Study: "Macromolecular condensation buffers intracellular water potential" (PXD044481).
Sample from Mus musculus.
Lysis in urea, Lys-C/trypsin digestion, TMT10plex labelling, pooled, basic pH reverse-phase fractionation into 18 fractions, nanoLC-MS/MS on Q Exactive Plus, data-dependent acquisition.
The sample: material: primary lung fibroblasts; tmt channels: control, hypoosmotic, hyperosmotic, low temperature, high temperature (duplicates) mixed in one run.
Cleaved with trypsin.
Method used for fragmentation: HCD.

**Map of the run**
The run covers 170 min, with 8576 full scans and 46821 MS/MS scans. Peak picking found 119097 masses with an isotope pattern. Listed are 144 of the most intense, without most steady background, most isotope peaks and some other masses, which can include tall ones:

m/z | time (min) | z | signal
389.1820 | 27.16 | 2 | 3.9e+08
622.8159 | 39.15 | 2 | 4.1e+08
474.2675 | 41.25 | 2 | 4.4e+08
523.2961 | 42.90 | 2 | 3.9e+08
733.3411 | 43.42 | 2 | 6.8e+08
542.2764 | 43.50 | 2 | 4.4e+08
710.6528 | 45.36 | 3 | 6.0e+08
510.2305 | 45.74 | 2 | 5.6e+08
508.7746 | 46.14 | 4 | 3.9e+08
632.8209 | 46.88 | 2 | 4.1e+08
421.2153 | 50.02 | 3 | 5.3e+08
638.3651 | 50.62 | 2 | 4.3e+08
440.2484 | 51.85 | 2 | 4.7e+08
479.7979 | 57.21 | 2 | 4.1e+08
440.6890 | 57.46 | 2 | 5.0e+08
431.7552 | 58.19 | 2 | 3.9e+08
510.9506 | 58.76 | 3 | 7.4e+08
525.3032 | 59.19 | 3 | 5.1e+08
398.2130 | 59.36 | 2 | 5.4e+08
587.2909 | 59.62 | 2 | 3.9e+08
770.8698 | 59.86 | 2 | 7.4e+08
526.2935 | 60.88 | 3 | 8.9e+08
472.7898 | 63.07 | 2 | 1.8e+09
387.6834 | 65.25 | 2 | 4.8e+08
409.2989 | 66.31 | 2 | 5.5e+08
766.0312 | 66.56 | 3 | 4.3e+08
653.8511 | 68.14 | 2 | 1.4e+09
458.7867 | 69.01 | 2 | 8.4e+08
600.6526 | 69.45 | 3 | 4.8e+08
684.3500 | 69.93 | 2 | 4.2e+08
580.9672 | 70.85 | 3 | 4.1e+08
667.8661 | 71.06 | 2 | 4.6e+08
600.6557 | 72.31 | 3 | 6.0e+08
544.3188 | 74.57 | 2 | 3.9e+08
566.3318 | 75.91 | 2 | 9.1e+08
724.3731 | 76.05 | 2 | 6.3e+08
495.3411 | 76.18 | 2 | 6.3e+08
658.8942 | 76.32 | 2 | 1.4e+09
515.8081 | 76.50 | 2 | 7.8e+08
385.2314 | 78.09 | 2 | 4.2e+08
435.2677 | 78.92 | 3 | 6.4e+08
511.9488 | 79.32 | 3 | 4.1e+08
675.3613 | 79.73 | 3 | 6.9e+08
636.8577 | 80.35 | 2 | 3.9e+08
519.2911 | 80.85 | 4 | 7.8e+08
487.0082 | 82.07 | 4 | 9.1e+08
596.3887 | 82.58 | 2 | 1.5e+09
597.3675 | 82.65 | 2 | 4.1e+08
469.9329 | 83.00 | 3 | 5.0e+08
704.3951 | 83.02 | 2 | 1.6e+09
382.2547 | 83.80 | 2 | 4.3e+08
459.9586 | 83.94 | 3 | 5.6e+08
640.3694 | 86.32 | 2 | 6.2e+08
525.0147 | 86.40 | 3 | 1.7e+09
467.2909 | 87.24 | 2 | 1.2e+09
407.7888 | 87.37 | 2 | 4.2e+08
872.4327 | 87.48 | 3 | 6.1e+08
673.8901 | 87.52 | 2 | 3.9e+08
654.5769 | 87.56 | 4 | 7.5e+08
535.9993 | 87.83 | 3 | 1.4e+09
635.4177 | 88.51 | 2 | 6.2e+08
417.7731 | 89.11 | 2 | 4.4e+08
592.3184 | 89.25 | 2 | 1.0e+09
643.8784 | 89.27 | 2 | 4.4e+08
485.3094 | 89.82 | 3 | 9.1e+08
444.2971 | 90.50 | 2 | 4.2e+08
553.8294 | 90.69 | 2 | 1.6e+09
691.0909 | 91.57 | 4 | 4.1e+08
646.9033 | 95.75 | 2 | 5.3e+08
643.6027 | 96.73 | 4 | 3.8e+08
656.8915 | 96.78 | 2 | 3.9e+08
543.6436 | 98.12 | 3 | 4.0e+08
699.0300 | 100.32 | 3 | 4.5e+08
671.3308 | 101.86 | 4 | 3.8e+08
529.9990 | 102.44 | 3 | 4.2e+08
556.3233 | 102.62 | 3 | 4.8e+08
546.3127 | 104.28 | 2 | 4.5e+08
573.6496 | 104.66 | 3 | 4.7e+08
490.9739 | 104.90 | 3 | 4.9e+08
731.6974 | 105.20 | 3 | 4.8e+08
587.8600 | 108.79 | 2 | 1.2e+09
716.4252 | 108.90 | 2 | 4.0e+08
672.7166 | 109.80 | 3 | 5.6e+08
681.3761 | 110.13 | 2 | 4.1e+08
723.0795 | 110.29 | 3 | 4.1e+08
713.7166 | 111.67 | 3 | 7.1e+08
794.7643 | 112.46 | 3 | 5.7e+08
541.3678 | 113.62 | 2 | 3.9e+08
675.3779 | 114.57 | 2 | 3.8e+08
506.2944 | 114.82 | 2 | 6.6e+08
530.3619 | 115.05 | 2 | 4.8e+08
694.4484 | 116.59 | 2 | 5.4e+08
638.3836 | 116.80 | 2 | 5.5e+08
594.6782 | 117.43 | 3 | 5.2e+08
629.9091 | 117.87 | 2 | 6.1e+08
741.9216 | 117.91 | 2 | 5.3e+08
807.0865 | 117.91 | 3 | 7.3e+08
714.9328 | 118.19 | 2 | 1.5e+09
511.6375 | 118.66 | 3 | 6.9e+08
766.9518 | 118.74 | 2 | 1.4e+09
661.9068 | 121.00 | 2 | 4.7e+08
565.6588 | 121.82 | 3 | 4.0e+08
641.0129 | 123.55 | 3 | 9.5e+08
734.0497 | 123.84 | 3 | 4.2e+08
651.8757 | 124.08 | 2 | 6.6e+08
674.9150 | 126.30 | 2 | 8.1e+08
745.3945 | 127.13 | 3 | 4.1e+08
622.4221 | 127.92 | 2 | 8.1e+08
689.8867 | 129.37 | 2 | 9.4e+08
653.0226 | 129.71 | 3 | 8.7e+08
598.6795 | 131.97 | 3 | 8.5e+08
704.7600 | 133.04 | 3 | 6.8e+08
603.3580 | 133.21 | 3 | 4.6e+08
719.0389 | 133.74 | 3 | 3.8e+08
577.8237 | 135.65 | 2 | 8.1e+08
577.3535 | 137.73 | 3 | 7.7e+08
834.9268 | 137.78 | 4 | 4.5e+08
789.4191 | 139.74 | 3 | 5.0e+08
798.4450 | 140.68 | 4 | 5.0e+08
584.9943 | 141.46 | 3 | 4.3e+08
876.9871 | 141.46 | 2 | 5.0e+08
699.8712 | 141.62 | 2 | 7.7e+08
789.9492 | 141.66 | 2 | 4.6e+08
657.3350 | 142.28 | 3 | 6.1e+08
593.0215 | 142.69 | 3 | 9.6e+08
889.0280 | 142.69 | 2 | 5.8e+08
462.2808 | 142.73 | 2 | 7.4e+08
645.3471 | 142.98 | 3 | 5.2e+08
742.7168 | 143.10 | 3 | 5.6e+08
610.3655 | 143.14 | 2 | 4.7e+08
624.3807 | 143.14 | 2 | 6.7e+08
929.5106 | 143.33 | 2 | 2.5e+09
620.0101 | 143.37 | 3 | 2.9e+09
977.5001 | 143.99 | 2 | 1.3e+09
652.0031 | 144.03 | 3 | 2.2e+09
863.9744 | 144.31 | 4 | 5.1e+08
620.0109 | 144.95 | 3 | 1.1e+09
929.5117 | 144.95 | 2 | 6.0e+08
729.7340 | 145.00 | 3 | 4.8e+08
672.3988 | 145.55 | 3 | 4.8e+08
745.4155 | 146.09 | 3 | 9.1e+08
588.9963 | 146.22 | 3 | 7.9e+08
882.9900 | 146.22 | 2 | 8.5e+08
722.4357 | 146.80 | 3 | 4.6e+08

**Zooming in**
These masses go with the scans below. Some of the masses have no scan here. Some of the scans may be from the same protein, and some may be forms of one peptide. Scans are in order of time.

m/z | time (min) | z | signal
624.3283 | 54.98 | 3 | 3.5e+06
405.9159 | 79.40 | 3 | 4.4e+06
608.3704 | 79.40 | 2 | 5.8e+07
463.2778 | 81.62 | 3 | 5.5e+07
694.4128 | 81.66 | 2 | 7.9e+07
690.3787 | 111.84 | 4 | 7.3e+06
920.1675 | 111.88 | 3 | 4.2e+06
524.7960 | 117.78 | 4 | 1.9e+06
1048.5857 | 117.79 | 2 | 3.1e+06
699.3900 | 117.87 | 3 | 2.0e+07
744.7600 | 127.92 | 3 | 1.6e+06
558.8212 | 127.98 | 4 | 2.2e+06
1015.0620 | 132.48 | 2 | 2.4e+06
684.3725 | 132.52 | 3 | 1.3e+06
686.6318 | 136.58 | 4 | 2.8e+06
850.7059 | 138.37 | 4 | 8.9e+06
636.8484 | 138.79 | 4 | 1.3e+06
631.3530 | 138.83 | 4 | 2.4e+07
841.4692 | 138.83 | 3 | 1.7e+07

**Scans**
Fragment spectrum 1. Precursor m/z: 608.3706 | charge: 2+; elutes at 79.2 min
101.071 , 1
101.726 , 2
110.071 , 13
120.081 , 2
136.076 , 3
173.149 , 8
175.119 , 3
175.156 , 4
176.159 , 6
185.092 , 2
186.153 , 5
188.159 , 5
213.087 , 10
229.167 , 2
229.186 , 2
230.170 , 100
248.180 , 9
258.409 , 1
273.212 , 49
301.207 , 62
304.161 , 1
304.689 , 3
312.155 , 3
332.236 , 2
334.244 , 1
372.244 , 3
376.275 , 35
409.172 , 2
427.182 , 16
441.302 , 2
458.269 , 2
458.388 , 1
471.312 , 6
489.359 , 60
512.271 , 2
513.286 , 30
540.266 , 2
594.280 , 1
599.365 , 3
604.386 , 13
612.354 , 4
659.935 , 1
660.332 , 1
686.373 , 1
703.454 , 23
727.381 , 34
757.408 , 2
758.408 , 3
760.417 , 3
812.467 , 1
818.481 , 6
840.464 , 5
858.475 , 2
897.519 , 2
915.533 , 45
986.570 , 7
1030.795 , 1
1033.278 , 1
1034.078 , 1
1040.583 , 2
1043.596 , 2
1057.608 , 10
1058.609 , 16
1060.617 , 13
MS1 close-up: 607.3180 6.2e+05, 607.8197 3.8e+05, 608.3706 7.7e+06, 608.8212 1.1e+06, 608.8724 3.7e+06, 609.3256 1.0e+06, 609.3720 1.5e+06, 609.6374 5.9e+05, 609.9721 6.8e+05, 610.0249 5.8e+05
Identified fragments:
ion	m/z
whole tag	230.170
b1	301.207
y2	489.359
a1	273.212
y6	915.533
y1	376.275
b5	727.381
b3	513.286
y4	703.454
PDVD internal	427.182
y3	604.386
PD internal	213.087
y5	818.481
b6	840.464
b4	612.354
PDV internal	312.155
precursor-H2O++	599.365
PDVDI internal	540.266
PD-CO internal	185.092
y6++	458.269
y6-H2O	897.519
a6	812.467
Plausible peptides:
* [TMT6plex]-APDVDIK[TMT6plex] 0.99

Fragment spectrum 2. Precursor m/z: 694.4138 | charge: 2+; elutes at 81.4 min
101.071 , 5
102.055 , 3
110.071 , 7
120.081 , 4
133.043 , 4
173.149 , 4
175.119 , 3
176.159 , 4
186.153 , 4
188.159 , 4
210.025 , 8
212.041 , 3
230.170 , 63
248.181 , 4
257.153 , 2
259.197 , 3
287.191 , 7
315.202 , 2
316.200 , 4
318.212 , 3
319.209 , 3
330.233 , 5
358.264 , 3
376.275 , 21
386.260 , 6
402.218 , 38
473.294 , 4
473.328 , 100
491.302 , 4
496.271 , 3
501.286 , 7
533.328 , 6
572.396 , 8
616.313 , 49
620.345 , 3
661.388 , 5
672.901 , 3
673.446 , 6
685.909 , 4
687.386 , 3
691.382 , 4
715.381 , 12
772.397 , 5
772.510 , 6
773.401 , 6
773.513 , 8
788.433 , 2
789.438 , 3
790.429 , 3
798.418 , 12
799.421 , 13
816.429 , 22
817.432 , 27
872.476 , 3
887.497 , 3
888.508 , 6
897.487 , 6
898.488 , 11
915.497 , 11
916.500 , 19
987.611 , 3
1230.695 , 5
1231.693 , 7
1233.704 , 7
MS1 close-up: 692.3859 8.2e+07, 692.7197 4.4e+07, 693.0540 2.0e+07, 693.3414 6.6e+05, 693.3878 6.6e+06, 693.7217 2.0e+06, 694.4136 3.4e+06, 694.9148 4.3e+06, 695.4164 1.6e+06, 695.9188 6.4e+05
Identified fragments:
ion	m/z
y2	473.328
whole tag	230.170
b4	616.313
b2	402.218
b6	816.429
y1	376.275
b5	715.381
b6-H2O	798.418
b7	915.497
y3	572.396
b1	287.191
b3	501.286
y4	673.446
y5	772.510
b7-H2O	897.487
a3	473.294
a7	887.497
y1-H2O	358.264
a5	687.386
a1	259.197
a6	788.433
Plausible peptides:
* [TMT6plex]-GDVDVTVPK[TMT6plex] 0.99

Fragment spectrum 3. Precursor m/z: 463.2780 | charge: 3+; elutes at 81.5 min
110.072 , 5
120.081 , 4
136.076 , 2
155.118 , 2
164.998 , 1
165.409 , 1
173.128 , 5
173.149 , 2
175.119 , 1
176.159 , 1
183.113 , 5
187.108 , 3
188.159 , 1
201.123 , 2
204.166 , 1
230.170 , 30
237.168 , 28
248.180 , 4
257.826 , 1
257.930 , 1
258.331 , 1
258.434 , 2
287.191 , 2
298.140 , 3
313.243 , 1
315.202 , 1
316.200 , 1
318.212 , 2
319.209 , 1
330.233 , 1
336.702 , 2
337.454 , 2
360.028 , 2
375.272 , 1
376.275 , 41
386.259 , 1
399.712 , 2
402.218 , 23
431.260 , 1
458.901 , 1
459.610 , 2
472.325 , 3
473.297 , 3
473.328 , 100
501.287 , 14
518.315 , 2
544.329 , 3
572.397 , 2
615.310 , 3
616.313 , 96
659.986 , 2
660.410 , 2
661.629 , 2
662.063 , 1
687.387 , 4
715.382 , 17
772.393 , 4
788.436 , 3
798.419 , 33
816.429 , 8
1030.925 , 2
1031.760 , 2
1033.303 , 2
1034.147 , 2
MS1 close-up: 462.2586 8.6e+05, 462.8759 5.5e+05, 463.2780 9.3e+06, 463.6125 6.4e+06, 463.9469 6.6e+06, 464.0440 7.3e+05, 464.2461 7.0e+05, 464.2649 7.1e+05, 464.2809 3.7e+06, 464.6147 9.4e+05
Same neutral mass as scan 2, at another charge and at about the same time. Recurring here: scan 2's b2, b3, b4, b5, b6, y1, y2 and y3.
Identified fragments:
ion	m/z
y2	473.328
b4	616.313
y1	376.275
b6-H2O	798.419
whole tag	230.170
y2++	237.168
b2	402.218
b5	715.382
b3	501.287
b6	816.429
VT-CO internal	173.128
VT-H2O internal	183.113
a5	687.387
a3	473.297
a6	788.436
y3	572.397
b1	287.191
VT internal	201.123
Plausible peptides:
* [TMT6plex]-GDVDVTVPK[TMT6plex] 0.99

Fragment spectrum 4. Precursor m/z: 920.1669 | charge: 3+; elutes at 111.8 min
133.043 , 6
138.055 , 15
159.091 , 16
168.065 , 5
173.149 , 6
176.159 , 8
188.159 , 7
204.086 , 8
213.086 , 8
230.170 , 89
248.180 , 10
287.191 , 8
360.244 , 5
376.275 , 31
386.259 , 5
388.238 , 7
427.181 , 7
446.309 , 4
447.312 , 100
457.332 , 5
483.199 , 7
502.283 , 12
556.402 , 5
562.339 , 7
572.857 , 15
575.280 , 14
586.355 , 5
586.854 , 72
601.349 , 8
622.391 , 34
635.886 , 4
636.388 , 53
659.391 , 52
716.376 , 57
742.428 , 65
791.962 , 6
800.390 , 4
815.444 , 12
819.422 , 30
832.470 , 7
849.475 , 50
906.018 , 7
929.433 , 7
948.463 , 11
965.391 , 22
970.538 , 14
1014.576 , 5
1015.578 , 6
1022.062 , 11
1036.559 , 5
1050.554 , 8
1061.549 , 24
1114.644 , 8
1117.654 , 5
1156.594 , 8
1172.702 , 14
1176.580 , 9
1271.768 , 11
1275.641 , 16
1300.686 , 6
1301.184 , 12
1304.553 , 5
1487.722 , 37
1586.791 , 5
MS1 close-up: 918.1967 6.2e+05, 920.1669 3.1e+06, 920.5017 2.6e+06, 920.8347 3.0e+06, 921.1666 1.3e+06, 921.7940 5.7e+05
Identified fragments:
ion	m/z
y2	447.312
whole tag	230.170
b7++	586.854
b10++	742.428
b5	716.376
b8++	636.388
y4	659.391
b12++	849.475
y11	1487.722
y1	376.275
y5	819.422
y7	1061.549
y9	1275.641
b7	1172.702
b14++	970.538
b6	815.444
b3	502.283
y6	948.463
b8	1271.768
y14++	1022.062
y8	1176.580
b17++	1156.594
b4	601.349
b15++	1050.554
PD internal	213.086
b1	287.191
b13++	906.018
b2	388.238
PDVD internal	427.181
y3	562.339
imm(C(cam))	133.043
b11++	791.962
VK[TMT6plex] internal	457.332
y12	1586.791
VK[TMT6plex]V internal	556.402
a2	360.244
Plausible peptides:
* [TMT6plex]-GTNVDVK[TMT6plex]VPDVDLEC[Carbamidomethyl]PDAK[TMT6plex] 0.99

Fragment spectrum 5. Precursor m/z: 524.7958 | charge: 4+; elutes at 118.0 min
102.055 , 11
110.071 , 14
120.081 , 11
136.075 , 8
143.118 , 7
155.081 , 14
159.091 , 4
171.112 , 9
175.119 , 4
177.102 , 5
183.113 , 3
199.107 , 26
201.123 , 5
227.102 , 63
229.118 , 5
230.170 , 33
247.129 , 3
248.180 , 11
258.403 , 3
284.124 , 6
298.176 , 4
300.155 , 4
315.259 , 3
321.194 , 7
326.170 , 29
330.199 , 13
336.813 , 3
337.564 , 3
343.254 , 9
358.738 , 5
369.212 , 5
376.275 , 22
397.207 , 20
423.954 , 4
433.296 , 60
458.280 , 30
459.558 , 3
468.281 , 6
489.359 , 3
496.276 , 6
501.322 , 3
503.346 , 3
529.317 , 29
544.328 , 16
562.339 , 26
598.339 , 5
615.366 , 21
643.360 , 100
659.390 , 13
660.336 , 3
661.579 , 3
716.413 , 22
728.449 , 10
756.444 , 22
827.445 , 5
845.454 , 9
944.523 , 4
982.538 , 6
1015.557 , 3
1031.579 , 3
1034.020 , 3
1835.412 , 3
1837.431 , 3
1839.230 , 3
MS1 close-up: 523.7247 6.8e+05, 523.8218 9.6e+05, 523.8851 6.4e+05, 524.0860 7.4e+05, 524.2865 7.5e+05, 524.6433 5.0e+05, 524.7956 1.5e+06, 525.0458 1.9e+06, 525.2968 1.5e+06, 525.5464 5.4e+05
Identified fragments:
ion	m/z
b4	643.360
PE internal	227.102
y2	433.296
whole tag	230.170
b2	458.280
PEV internal	326.170
b3	529.317
y3	562.339
PE-CO internal	199.107
b5	756.444
y1	376.275
y5	716.413
a4	615.366
PEVA internal	397.207
y3-H2O	544.328
GP internal	155.081
y4++	330.199
y4	659.390
imm(E)	102.055
a5	728.449
y6	845.454
VA internal	171.112
b1	343.254
y4-H2O++	321.194
VA-CO internal	143.118
PEVAV internal	496.276
EGP internal	284.124
b7	982.538
EV-CO internal	201.123
EV internal	229.118
y6-H2O	827.445
y7	944.523
EVA internal	300.155
a3	501.322
y8	1015.557
a1	315.259
Plausible peptides:
* [TMT6plex]-LDANIPEVAVEGPEGK[TMT6plex] 0.99

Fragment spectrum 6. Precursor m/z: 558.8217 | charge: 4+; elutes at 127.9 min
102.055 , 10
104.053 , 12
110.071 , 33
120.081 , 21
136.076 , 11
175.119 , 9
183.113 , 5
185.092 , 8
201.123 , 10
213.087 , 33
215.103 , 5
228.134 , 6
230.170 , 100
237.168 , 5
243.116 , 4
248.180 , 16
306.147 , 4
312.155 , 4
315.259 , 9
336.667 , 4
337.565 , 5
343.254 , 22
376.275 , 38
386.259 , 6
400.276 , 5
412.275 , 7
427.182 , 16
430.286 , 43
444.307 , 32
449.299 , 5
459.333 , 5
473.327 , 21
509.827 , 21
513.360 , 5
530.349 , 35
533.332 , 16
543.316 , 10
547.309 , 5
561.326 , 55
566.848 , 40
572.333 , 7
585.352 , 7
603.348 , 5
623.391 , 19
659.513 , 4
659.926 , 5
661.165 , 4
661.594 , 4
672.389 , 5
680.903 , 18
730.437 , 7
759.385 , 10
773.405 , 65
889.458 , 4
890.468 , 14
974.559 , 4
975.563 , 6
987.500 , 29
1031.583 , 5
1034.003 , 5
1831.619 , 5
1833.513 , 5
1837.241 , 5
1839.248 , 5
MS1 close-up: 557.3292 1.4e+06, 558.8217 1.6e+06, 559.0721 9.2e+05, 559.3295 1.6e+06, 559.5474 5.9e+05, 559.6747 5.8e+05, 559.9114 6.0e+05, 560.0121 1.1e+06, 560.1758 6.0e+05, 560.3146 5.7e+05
Identified fragments:
ion	m/z
whole tag	230.170
b5	773.405
b3	561.326
b2	430.286
y6++	566.848
y1	376.275
y3	530.349
PD internal	213.087
y4++	444.307
b7	987.500
b1	343.254
y2	473.327
y5++	509.827
y7++	623.391
y8++	680.903
a3	533.332
PDVD internal	427.182
imm(M)	104.053
b3-H2O	543.316
a1	315.259
PD-CO internal	185.092
b2-H2O	412.275
y9++	730.437
LN internal	228.134
y8-NH3++	672.389
NMK[TMT6plex] internal	603.348
y2++	237.168
DV internal	215.103
PDV internal	312.155
Plausible peptides:
* [TMT6plex]-ISMPDVDLNMK[TMT6plex]GPK[TMT6plex] 0.99

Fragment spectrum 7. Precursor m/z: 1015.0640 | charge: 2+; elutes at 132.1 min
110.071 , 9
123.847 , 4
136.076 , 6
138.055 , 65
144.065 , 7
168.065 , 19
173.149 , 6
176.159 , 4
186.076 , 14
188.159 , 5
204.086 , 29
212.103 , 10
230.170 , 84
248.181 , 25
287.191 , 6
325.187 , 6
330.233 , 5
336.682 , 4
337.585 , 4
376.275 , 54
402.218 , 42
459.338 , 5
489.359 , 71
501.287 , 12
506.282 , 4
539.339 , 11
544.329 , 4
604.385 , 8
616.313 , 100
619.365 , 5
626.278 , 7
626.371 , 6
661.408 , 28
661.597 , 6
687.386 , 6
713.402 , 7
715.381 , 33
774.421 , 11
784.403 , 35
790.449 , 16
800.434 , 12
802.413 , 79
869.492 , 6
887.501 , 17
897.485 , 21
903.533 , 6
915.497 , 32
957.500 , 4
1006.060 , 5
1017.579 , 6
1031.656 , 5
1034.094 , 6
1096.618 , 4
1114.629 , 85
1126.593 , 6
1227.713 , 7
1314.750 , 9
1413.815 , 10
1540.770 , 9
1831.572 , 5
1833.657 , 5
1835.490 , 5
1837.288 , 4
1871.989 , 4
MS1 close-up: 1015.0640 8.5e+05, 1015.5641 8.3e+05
Identified fragments:
ion	m/z
b4	616.313
y8	1114.629
whole tag	230.170
b6	802.413
y2	489.359
y1	376.275
b2	402.218
b6-H2O	784.403
b5	715.381
b7	915.497
y4	661.408
b7-H2O	897.485
a7	887.501
y5	790.449
b3	501.287
a6	774.421
PN internal	212.103
y11	1413.815
y10	1314.750
b13	1540.770
y3	604.385
PNIEGD internal	626.278
y9	1227.713
y6	903.533
b9	1126.593
b1	287.191
IPN internal	325.187
a5	687.386
y7	1017.579
precursor-H2O++	1006.060
y8-H2O	1096.618
Plausible peptides:
* [TMT6plex]-GDVDVSIPNIEGDLK[TMT6plex] 0.99

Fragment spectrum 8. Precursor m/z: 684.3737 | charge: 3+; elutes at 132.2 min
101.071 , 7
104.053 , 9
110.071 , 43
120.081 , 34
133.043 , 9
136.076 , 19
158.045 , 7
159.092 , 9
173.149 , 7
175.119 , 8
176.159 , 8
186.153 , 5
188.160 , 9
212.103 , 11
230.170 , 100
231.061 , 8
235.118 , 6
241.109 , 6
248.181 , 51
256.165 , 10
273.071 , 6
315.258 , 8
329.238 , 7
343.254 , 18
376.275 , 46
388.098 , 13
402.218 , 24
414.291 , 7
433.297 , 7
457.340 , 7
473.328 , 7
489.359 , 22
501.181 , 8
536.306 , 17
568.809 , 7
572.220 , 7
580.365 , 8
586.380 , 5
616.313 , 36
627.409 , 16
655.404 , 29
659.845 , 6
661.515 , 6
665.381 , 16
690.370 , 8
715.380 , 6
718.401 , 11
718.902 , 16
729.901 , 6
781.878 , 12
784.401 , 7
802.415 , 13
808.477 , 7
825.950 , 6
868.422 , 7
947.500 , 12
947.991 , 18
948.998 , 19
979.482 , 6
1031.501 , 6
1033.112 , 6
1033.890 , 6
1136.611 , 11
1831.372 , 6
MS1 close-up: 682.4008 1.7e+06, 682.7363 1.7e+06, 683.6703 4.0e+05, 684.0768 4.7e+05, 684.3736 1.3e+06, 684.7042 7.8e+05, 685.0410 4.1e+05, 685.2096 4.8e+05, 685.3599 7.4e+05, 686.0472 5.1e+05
Compared with scan 7, the neutral mass is about 21.99 Da heavier. The peaks in common include that scan's b2, b4, b5, b6, y1 and y2. Shifted by that mass: that scan's y8 to 1136.611.
Identified fragments:
ion	m/z
whole tag	230.170
y1	376.275
b4	616.313
b2	402.218
y2	489.359
y11++ isotope	718.902
b6	802.415
y11++	718.401
y8	1136.611
b6-H2O	784.401
y8++	568.809
b5	715.380
y3-H2O	586.380
Plausible peptides:
* [TMT6plex]-GDVDVSIPNIEGDLK[TMT6plex] plus a sodium ion in place of a proton (+21.982 Da), site not determined 0.90

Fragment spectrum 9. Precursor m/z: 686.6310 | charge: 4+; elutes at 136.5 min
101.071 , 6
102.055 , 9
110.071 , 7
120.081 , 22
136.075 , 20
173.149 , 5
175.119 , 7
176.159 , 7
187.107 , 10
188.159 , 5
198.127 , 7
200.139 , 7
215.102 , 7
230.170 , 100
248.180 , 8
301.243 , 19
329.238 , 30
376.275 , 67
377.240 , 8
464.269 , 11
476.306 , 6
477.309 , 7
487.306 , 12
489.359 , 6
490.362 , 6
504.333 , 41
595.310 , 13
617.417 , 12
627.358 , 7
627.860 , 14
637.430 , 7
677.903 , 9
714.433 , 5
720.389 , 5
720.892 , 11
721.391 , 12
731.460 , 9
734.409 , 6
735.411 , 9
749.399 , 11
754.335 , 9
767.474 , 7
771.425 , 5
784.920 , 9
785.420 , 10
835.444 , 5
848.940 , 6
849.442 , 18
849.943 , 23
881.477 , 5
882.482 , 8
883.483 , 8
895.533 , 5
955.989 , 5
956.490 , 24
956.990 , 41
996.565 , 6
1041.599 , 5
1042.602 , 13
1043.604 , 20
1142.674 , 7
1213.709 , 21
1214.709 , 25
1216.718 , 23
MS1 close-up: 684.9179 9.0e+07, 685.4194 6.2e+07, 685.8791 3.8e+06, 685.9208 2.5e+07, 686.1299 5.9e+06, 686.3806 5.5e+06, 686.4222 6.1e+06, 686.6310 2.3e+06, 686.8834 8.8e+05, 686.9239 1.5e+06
Identified fragments:
ion	m/z
whole tag	230.170
y1	376.275
b14++ 2nd isotope	956.990
y2	504.333
b14++ isotope	956.490
b12++ 2nd isotope	849.943
imm(F)	120.081
b12++ isotope	849.442
b7++ isotope	627.860
b3	595.310
b9++ 2nd isotope	721.391
y2-NH3	487.306
y3	617.417
b9++ isotope	720.892
b2	464.269
y4	731.460
imm(E)	102.055
b1	377.240
b7++	627.358
y14++	996.565
imm(Q)	101.071
b12++	848.940
b14++	955.989
y4-NH3	714.433
b9++	720.389
Plausible peptides:
* [TMT6plex]-FSMPGFK[TMT6plex]GEGAEVDVNLQK[TMT6plex] as its M+3 isotope 0.99

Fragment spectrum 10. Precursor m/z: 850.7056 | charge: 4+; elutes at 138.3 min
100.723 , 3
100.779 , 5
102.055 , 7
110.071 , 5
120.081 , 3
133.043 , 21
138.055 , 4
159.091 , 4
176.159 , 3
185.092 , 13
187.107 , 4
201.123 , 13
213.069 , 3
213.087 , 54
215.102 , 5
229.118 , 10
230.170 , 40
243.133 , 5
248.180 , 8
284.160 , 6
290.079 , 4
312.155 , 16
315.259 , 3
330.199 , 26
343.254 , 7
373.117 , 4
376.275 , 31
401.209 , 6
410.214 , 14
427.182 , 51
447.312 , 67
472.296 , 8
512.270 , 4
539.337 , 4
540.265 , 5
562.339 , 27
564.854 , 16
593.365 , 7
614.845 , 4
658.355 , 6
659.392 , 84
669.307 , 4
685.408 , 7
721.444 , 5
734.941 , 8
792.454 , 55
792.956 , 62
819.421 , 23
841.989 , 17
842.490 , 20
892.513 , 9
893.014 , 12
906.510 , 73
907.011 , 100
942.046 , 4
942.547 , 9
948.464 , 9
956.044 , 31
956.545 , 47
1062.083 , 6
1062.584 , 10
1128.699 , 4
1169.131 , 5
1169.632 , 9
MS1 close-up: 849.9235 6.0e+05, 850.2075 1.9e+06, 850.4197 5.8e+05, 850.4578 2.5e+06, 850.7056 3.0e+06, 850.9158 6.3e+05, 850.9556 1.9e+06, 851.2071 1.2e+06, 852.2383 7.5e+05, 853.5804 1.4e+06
Identified fragments:
ion	m/z
b13++ isotope	907.011
y4	659.392
b13++	906.510
y2	447.312
b11++ isotope	792.956
b11++	792.454
PD internal	213.087
PDVD internal	427.182
b14++ isotope	956.545
whole tag	230.170
y1	376.275
b14++	956.044
y3	562.339
y4++	330.199
y5	819.421
imm(C(cam))	133.043
b12++ isotope	842.490
b12++	841.989
VPD internal	312.155
b6++	564.854
y5++	410.214
PS internal	185.092
VE-CO internal	201.123
VE internal	229.118
b16++ isotope	1062.584
y6	948.464
b18++ isotope	1169.632
b2	472.296
b10++	734.941
b7++	593.365
imm(E)	102.055
b1	343.254
b9++	685.408
y5-H2O++	401.209
b4	658.355
b16++	1062.083
PSV internal	284.160
VD internal	215.102
EL internal	243.133
PDVDL internal	540.265
b18++	1169.131
SV internal	187.107
EC[Carbamidomethyl] internal	290.079
PDVDLE internal	669.307
C[Carbamidomethyl]PD internal	373.117
b6	1128.699
a1	315.259
Plausible peptides:
* [TMT6plex]-LEGELK[TMT6plex]GPSVDVEVPDVDLEC[Carbamidomethyl]PDAK[TMT6plex] as its M+2 isotope 0.99

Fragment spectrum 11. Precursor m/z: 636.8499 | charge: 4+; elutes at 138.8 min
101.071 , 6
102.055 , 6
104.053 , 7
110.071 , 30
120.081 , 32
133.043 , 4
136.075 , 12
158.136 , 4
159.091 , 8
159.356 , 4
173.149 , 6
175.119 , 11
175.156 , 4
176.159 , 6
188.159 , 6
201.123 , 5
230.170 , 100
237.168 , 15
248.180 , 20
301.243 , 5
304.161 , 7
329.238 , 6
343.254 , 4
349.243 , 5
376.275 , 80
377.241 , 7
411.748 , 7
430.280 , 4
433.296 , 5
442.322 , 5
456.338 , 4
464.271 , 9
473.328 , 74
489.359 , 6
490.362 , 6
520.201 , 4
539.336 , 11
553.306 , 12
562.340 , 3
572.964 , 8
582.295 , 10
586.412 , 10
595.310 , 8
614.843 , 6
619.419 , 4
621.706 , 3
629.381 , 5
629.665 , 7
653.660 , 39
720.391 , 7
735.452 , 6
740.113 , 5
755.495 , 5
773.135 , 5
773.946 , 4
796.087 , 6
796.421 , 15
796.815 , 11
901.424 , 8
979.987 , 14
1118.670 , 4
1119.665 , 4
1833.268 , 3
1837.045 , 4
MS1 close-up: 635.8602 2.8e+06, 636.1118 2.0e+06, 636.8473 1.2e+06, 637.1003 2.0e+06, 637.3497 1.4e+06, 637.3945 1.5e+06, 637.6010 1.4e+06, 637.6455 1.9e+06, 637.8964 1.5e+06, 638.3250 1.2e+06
Identified fragments:
ion	m/z
whole tag	230.170
y1	376.275
y2	473.328
imm(F)	120.081
y2++	237.168
b14++	979.987
y8++	553.306
y3	586.412
b2	464.271
b3	595.310
b1	377.241
b9++	720.391
imm(M)	104.053
imm(E)	102.055
a1	349.243
Plausible peptides:
* [TMT6plex]-FSMPGFK[TMT6plex]GEGPEVDIPK[TMT6plex] and a sodium ion in place of a proton (+21.982 Da), position not fixed by the fragments 0.40

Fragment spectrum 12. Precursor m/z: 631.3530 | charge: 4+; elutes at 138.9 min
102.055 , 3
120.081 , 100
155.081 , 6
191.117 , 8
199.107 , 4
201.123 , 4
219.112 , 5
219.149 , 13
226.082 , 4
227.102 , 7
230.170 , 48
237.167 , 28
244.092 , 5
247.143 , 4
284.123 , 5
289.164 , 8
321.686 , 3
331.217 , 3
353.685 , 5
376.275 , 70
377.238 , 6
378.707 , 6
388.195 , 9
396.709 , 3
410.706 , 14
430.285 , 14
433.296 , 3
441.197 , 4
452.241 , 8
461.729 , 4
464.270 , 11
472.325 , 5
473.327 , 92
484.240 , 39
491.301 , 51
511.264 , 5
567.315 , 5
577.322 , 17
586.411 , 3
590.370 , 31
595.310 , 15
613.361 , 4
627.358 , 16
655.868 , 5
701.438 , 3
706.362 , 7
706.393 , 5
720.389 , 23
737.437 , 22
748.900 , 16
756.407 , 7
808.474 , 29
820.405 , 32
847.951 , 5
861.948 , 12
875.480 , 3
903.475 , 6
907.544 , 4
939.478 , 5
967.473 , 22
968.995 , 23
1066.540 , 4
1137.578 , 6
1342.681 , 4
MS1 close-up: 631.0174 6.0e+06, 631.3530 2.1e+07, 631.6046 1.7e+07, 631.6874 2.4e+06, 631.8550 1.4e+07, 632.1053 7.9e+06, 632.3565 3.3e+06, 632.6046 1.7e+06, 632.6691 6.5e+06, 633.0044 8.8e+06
Identified fragments:
ion	m/z
imm(F)	120.081
y2	473.327
y1	376.275
whole tag	230.170
y2++	237.167
b14++	968.995
b9++	720.389
b10++	748.900
b7++	627.358
b3	595.310
b12++	861.948
b2	464.270
PE internal	227.102
b1	377.238
PG internal	155.081
GEG internal	244.092
b8++	655.868
a3	567.315
EGP internal	284.123
GEG-H2O internal	226.082
PE-CO internal	199.107
PEVD internal	441.197
imm(E)	102.055
y3	586.411
y4	701.438
Plausible peptides:
* [TMT6plex]-FSMPGFK[TMT6plex]GEGPEVDIPK[TMT6plex] 0.99

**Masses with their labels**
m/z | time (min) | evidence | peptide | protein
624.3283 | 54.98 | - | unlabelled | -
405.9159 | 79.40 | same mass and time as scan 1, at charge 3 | [TMT6plex]-APDVDIK[TMT6plex] | Ahnak
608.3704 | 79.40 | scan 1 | [TMT6plex]-APDVDIK[TMT6plex] | Ahnak
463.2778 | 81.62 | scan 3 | [TMT6plex]-GDVDVTVPK[TMT6plex] | Ahnak
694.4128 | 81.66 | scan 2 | [TMT6plex]-GDVDVTVPK[TMT6plex] | Ahnak
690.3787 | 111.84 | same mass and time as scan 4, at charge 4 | [TMT6plex]-GTNVDVK[TMT6plex]VPDVDLEC[Carbamidomethyl]PDAK[TMT6plex] | Ahnak
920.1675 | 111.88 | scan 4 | [TMT6plex]-GTNVDVK[TMT6plex]VPDVDLEC[Carbamidomethyl]PDAK[TMT6plex] | Ahnak
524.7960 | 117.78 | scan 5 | [TMT6plex]-LDANIPEVAVEGPEGK[TMT6plex] | Ahnak
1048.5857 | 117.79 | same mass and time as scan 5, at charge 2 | [TMT6plex]-LDANIPEVAVEGPEGK[TMT6plex] | Ahnak
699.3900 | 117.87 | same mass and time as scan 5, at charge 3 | [TMT6plex]-LDANIPEVAVEGPEGK[TMT6plex] | Ahnak
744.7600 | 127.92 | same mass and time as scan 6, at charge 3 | [TMT6plex]-ISMPDVDLNMK[TMT6plex]GPK[TMT6plex] | Ahnak
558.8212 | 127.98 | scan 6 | [TMT6plex]-ISMPDVDLNMK[TMT6plex]GPK[TMT6plex] | Ahnak
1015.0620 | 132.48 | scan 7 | [TMT6plex]-GDVDVSIPNIEGDLK[TMT6plex] | Ahnak
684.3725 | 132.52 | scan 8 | [TMT6plex]-GDVDVSIPNIEGDLK[TMT6plex] with a sodium ion in place of a proton (+21.982 Da); the site is not settled | Ahnak
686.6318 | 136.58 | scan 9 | [TMT6plex]-FSMPGFK[TMT6plex]GEGAEVDVNLQK[TMT6plex] as its M+3 isotope | Ahnak
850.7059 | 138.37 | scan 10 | [TMT6plex]-LEGELK[TMT6plex]GPSVDVEVPDVDLEC[Carbamidomethyl]PDAK[TMT6plex] as its M+2 isotope | Ahnak
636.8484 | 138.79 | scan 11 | [TMT6plex]-FSMPGFK[TMT6plex]GEGPEVDIPK[TMT6plex] with a sodium ion in place of a proton (+21.982 Da) (unlocalised) (only a guess) | Ahnak, if the peptide is right
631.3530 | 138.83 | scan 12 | [TMT6plex]-FSMPGFK[TMT6plex]GEGPEVDIPK[TMT6plex] | Ahnak
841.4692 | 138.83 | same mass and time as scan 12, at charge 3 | [TMT6plex]-FSMPGFK[TMT6plex]GEGPEVDIPK[TMT6plex] | Ahnak

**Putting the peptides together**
- Scans 1, 2, 3, 4, 5, 6, 7, 8, 9, 10 and 12: 9 peptides of AHNAK nucleoprotein (Ahnak, E9Q616). These scans cover residues 1097-1103, 1194-1207, 1513-1529, 1637-1655, 1931-1949, 1992-2016, 2117-2125, 2337-2352 and 2963-2977 of its 5656 residues. Scan 11 may belong here too.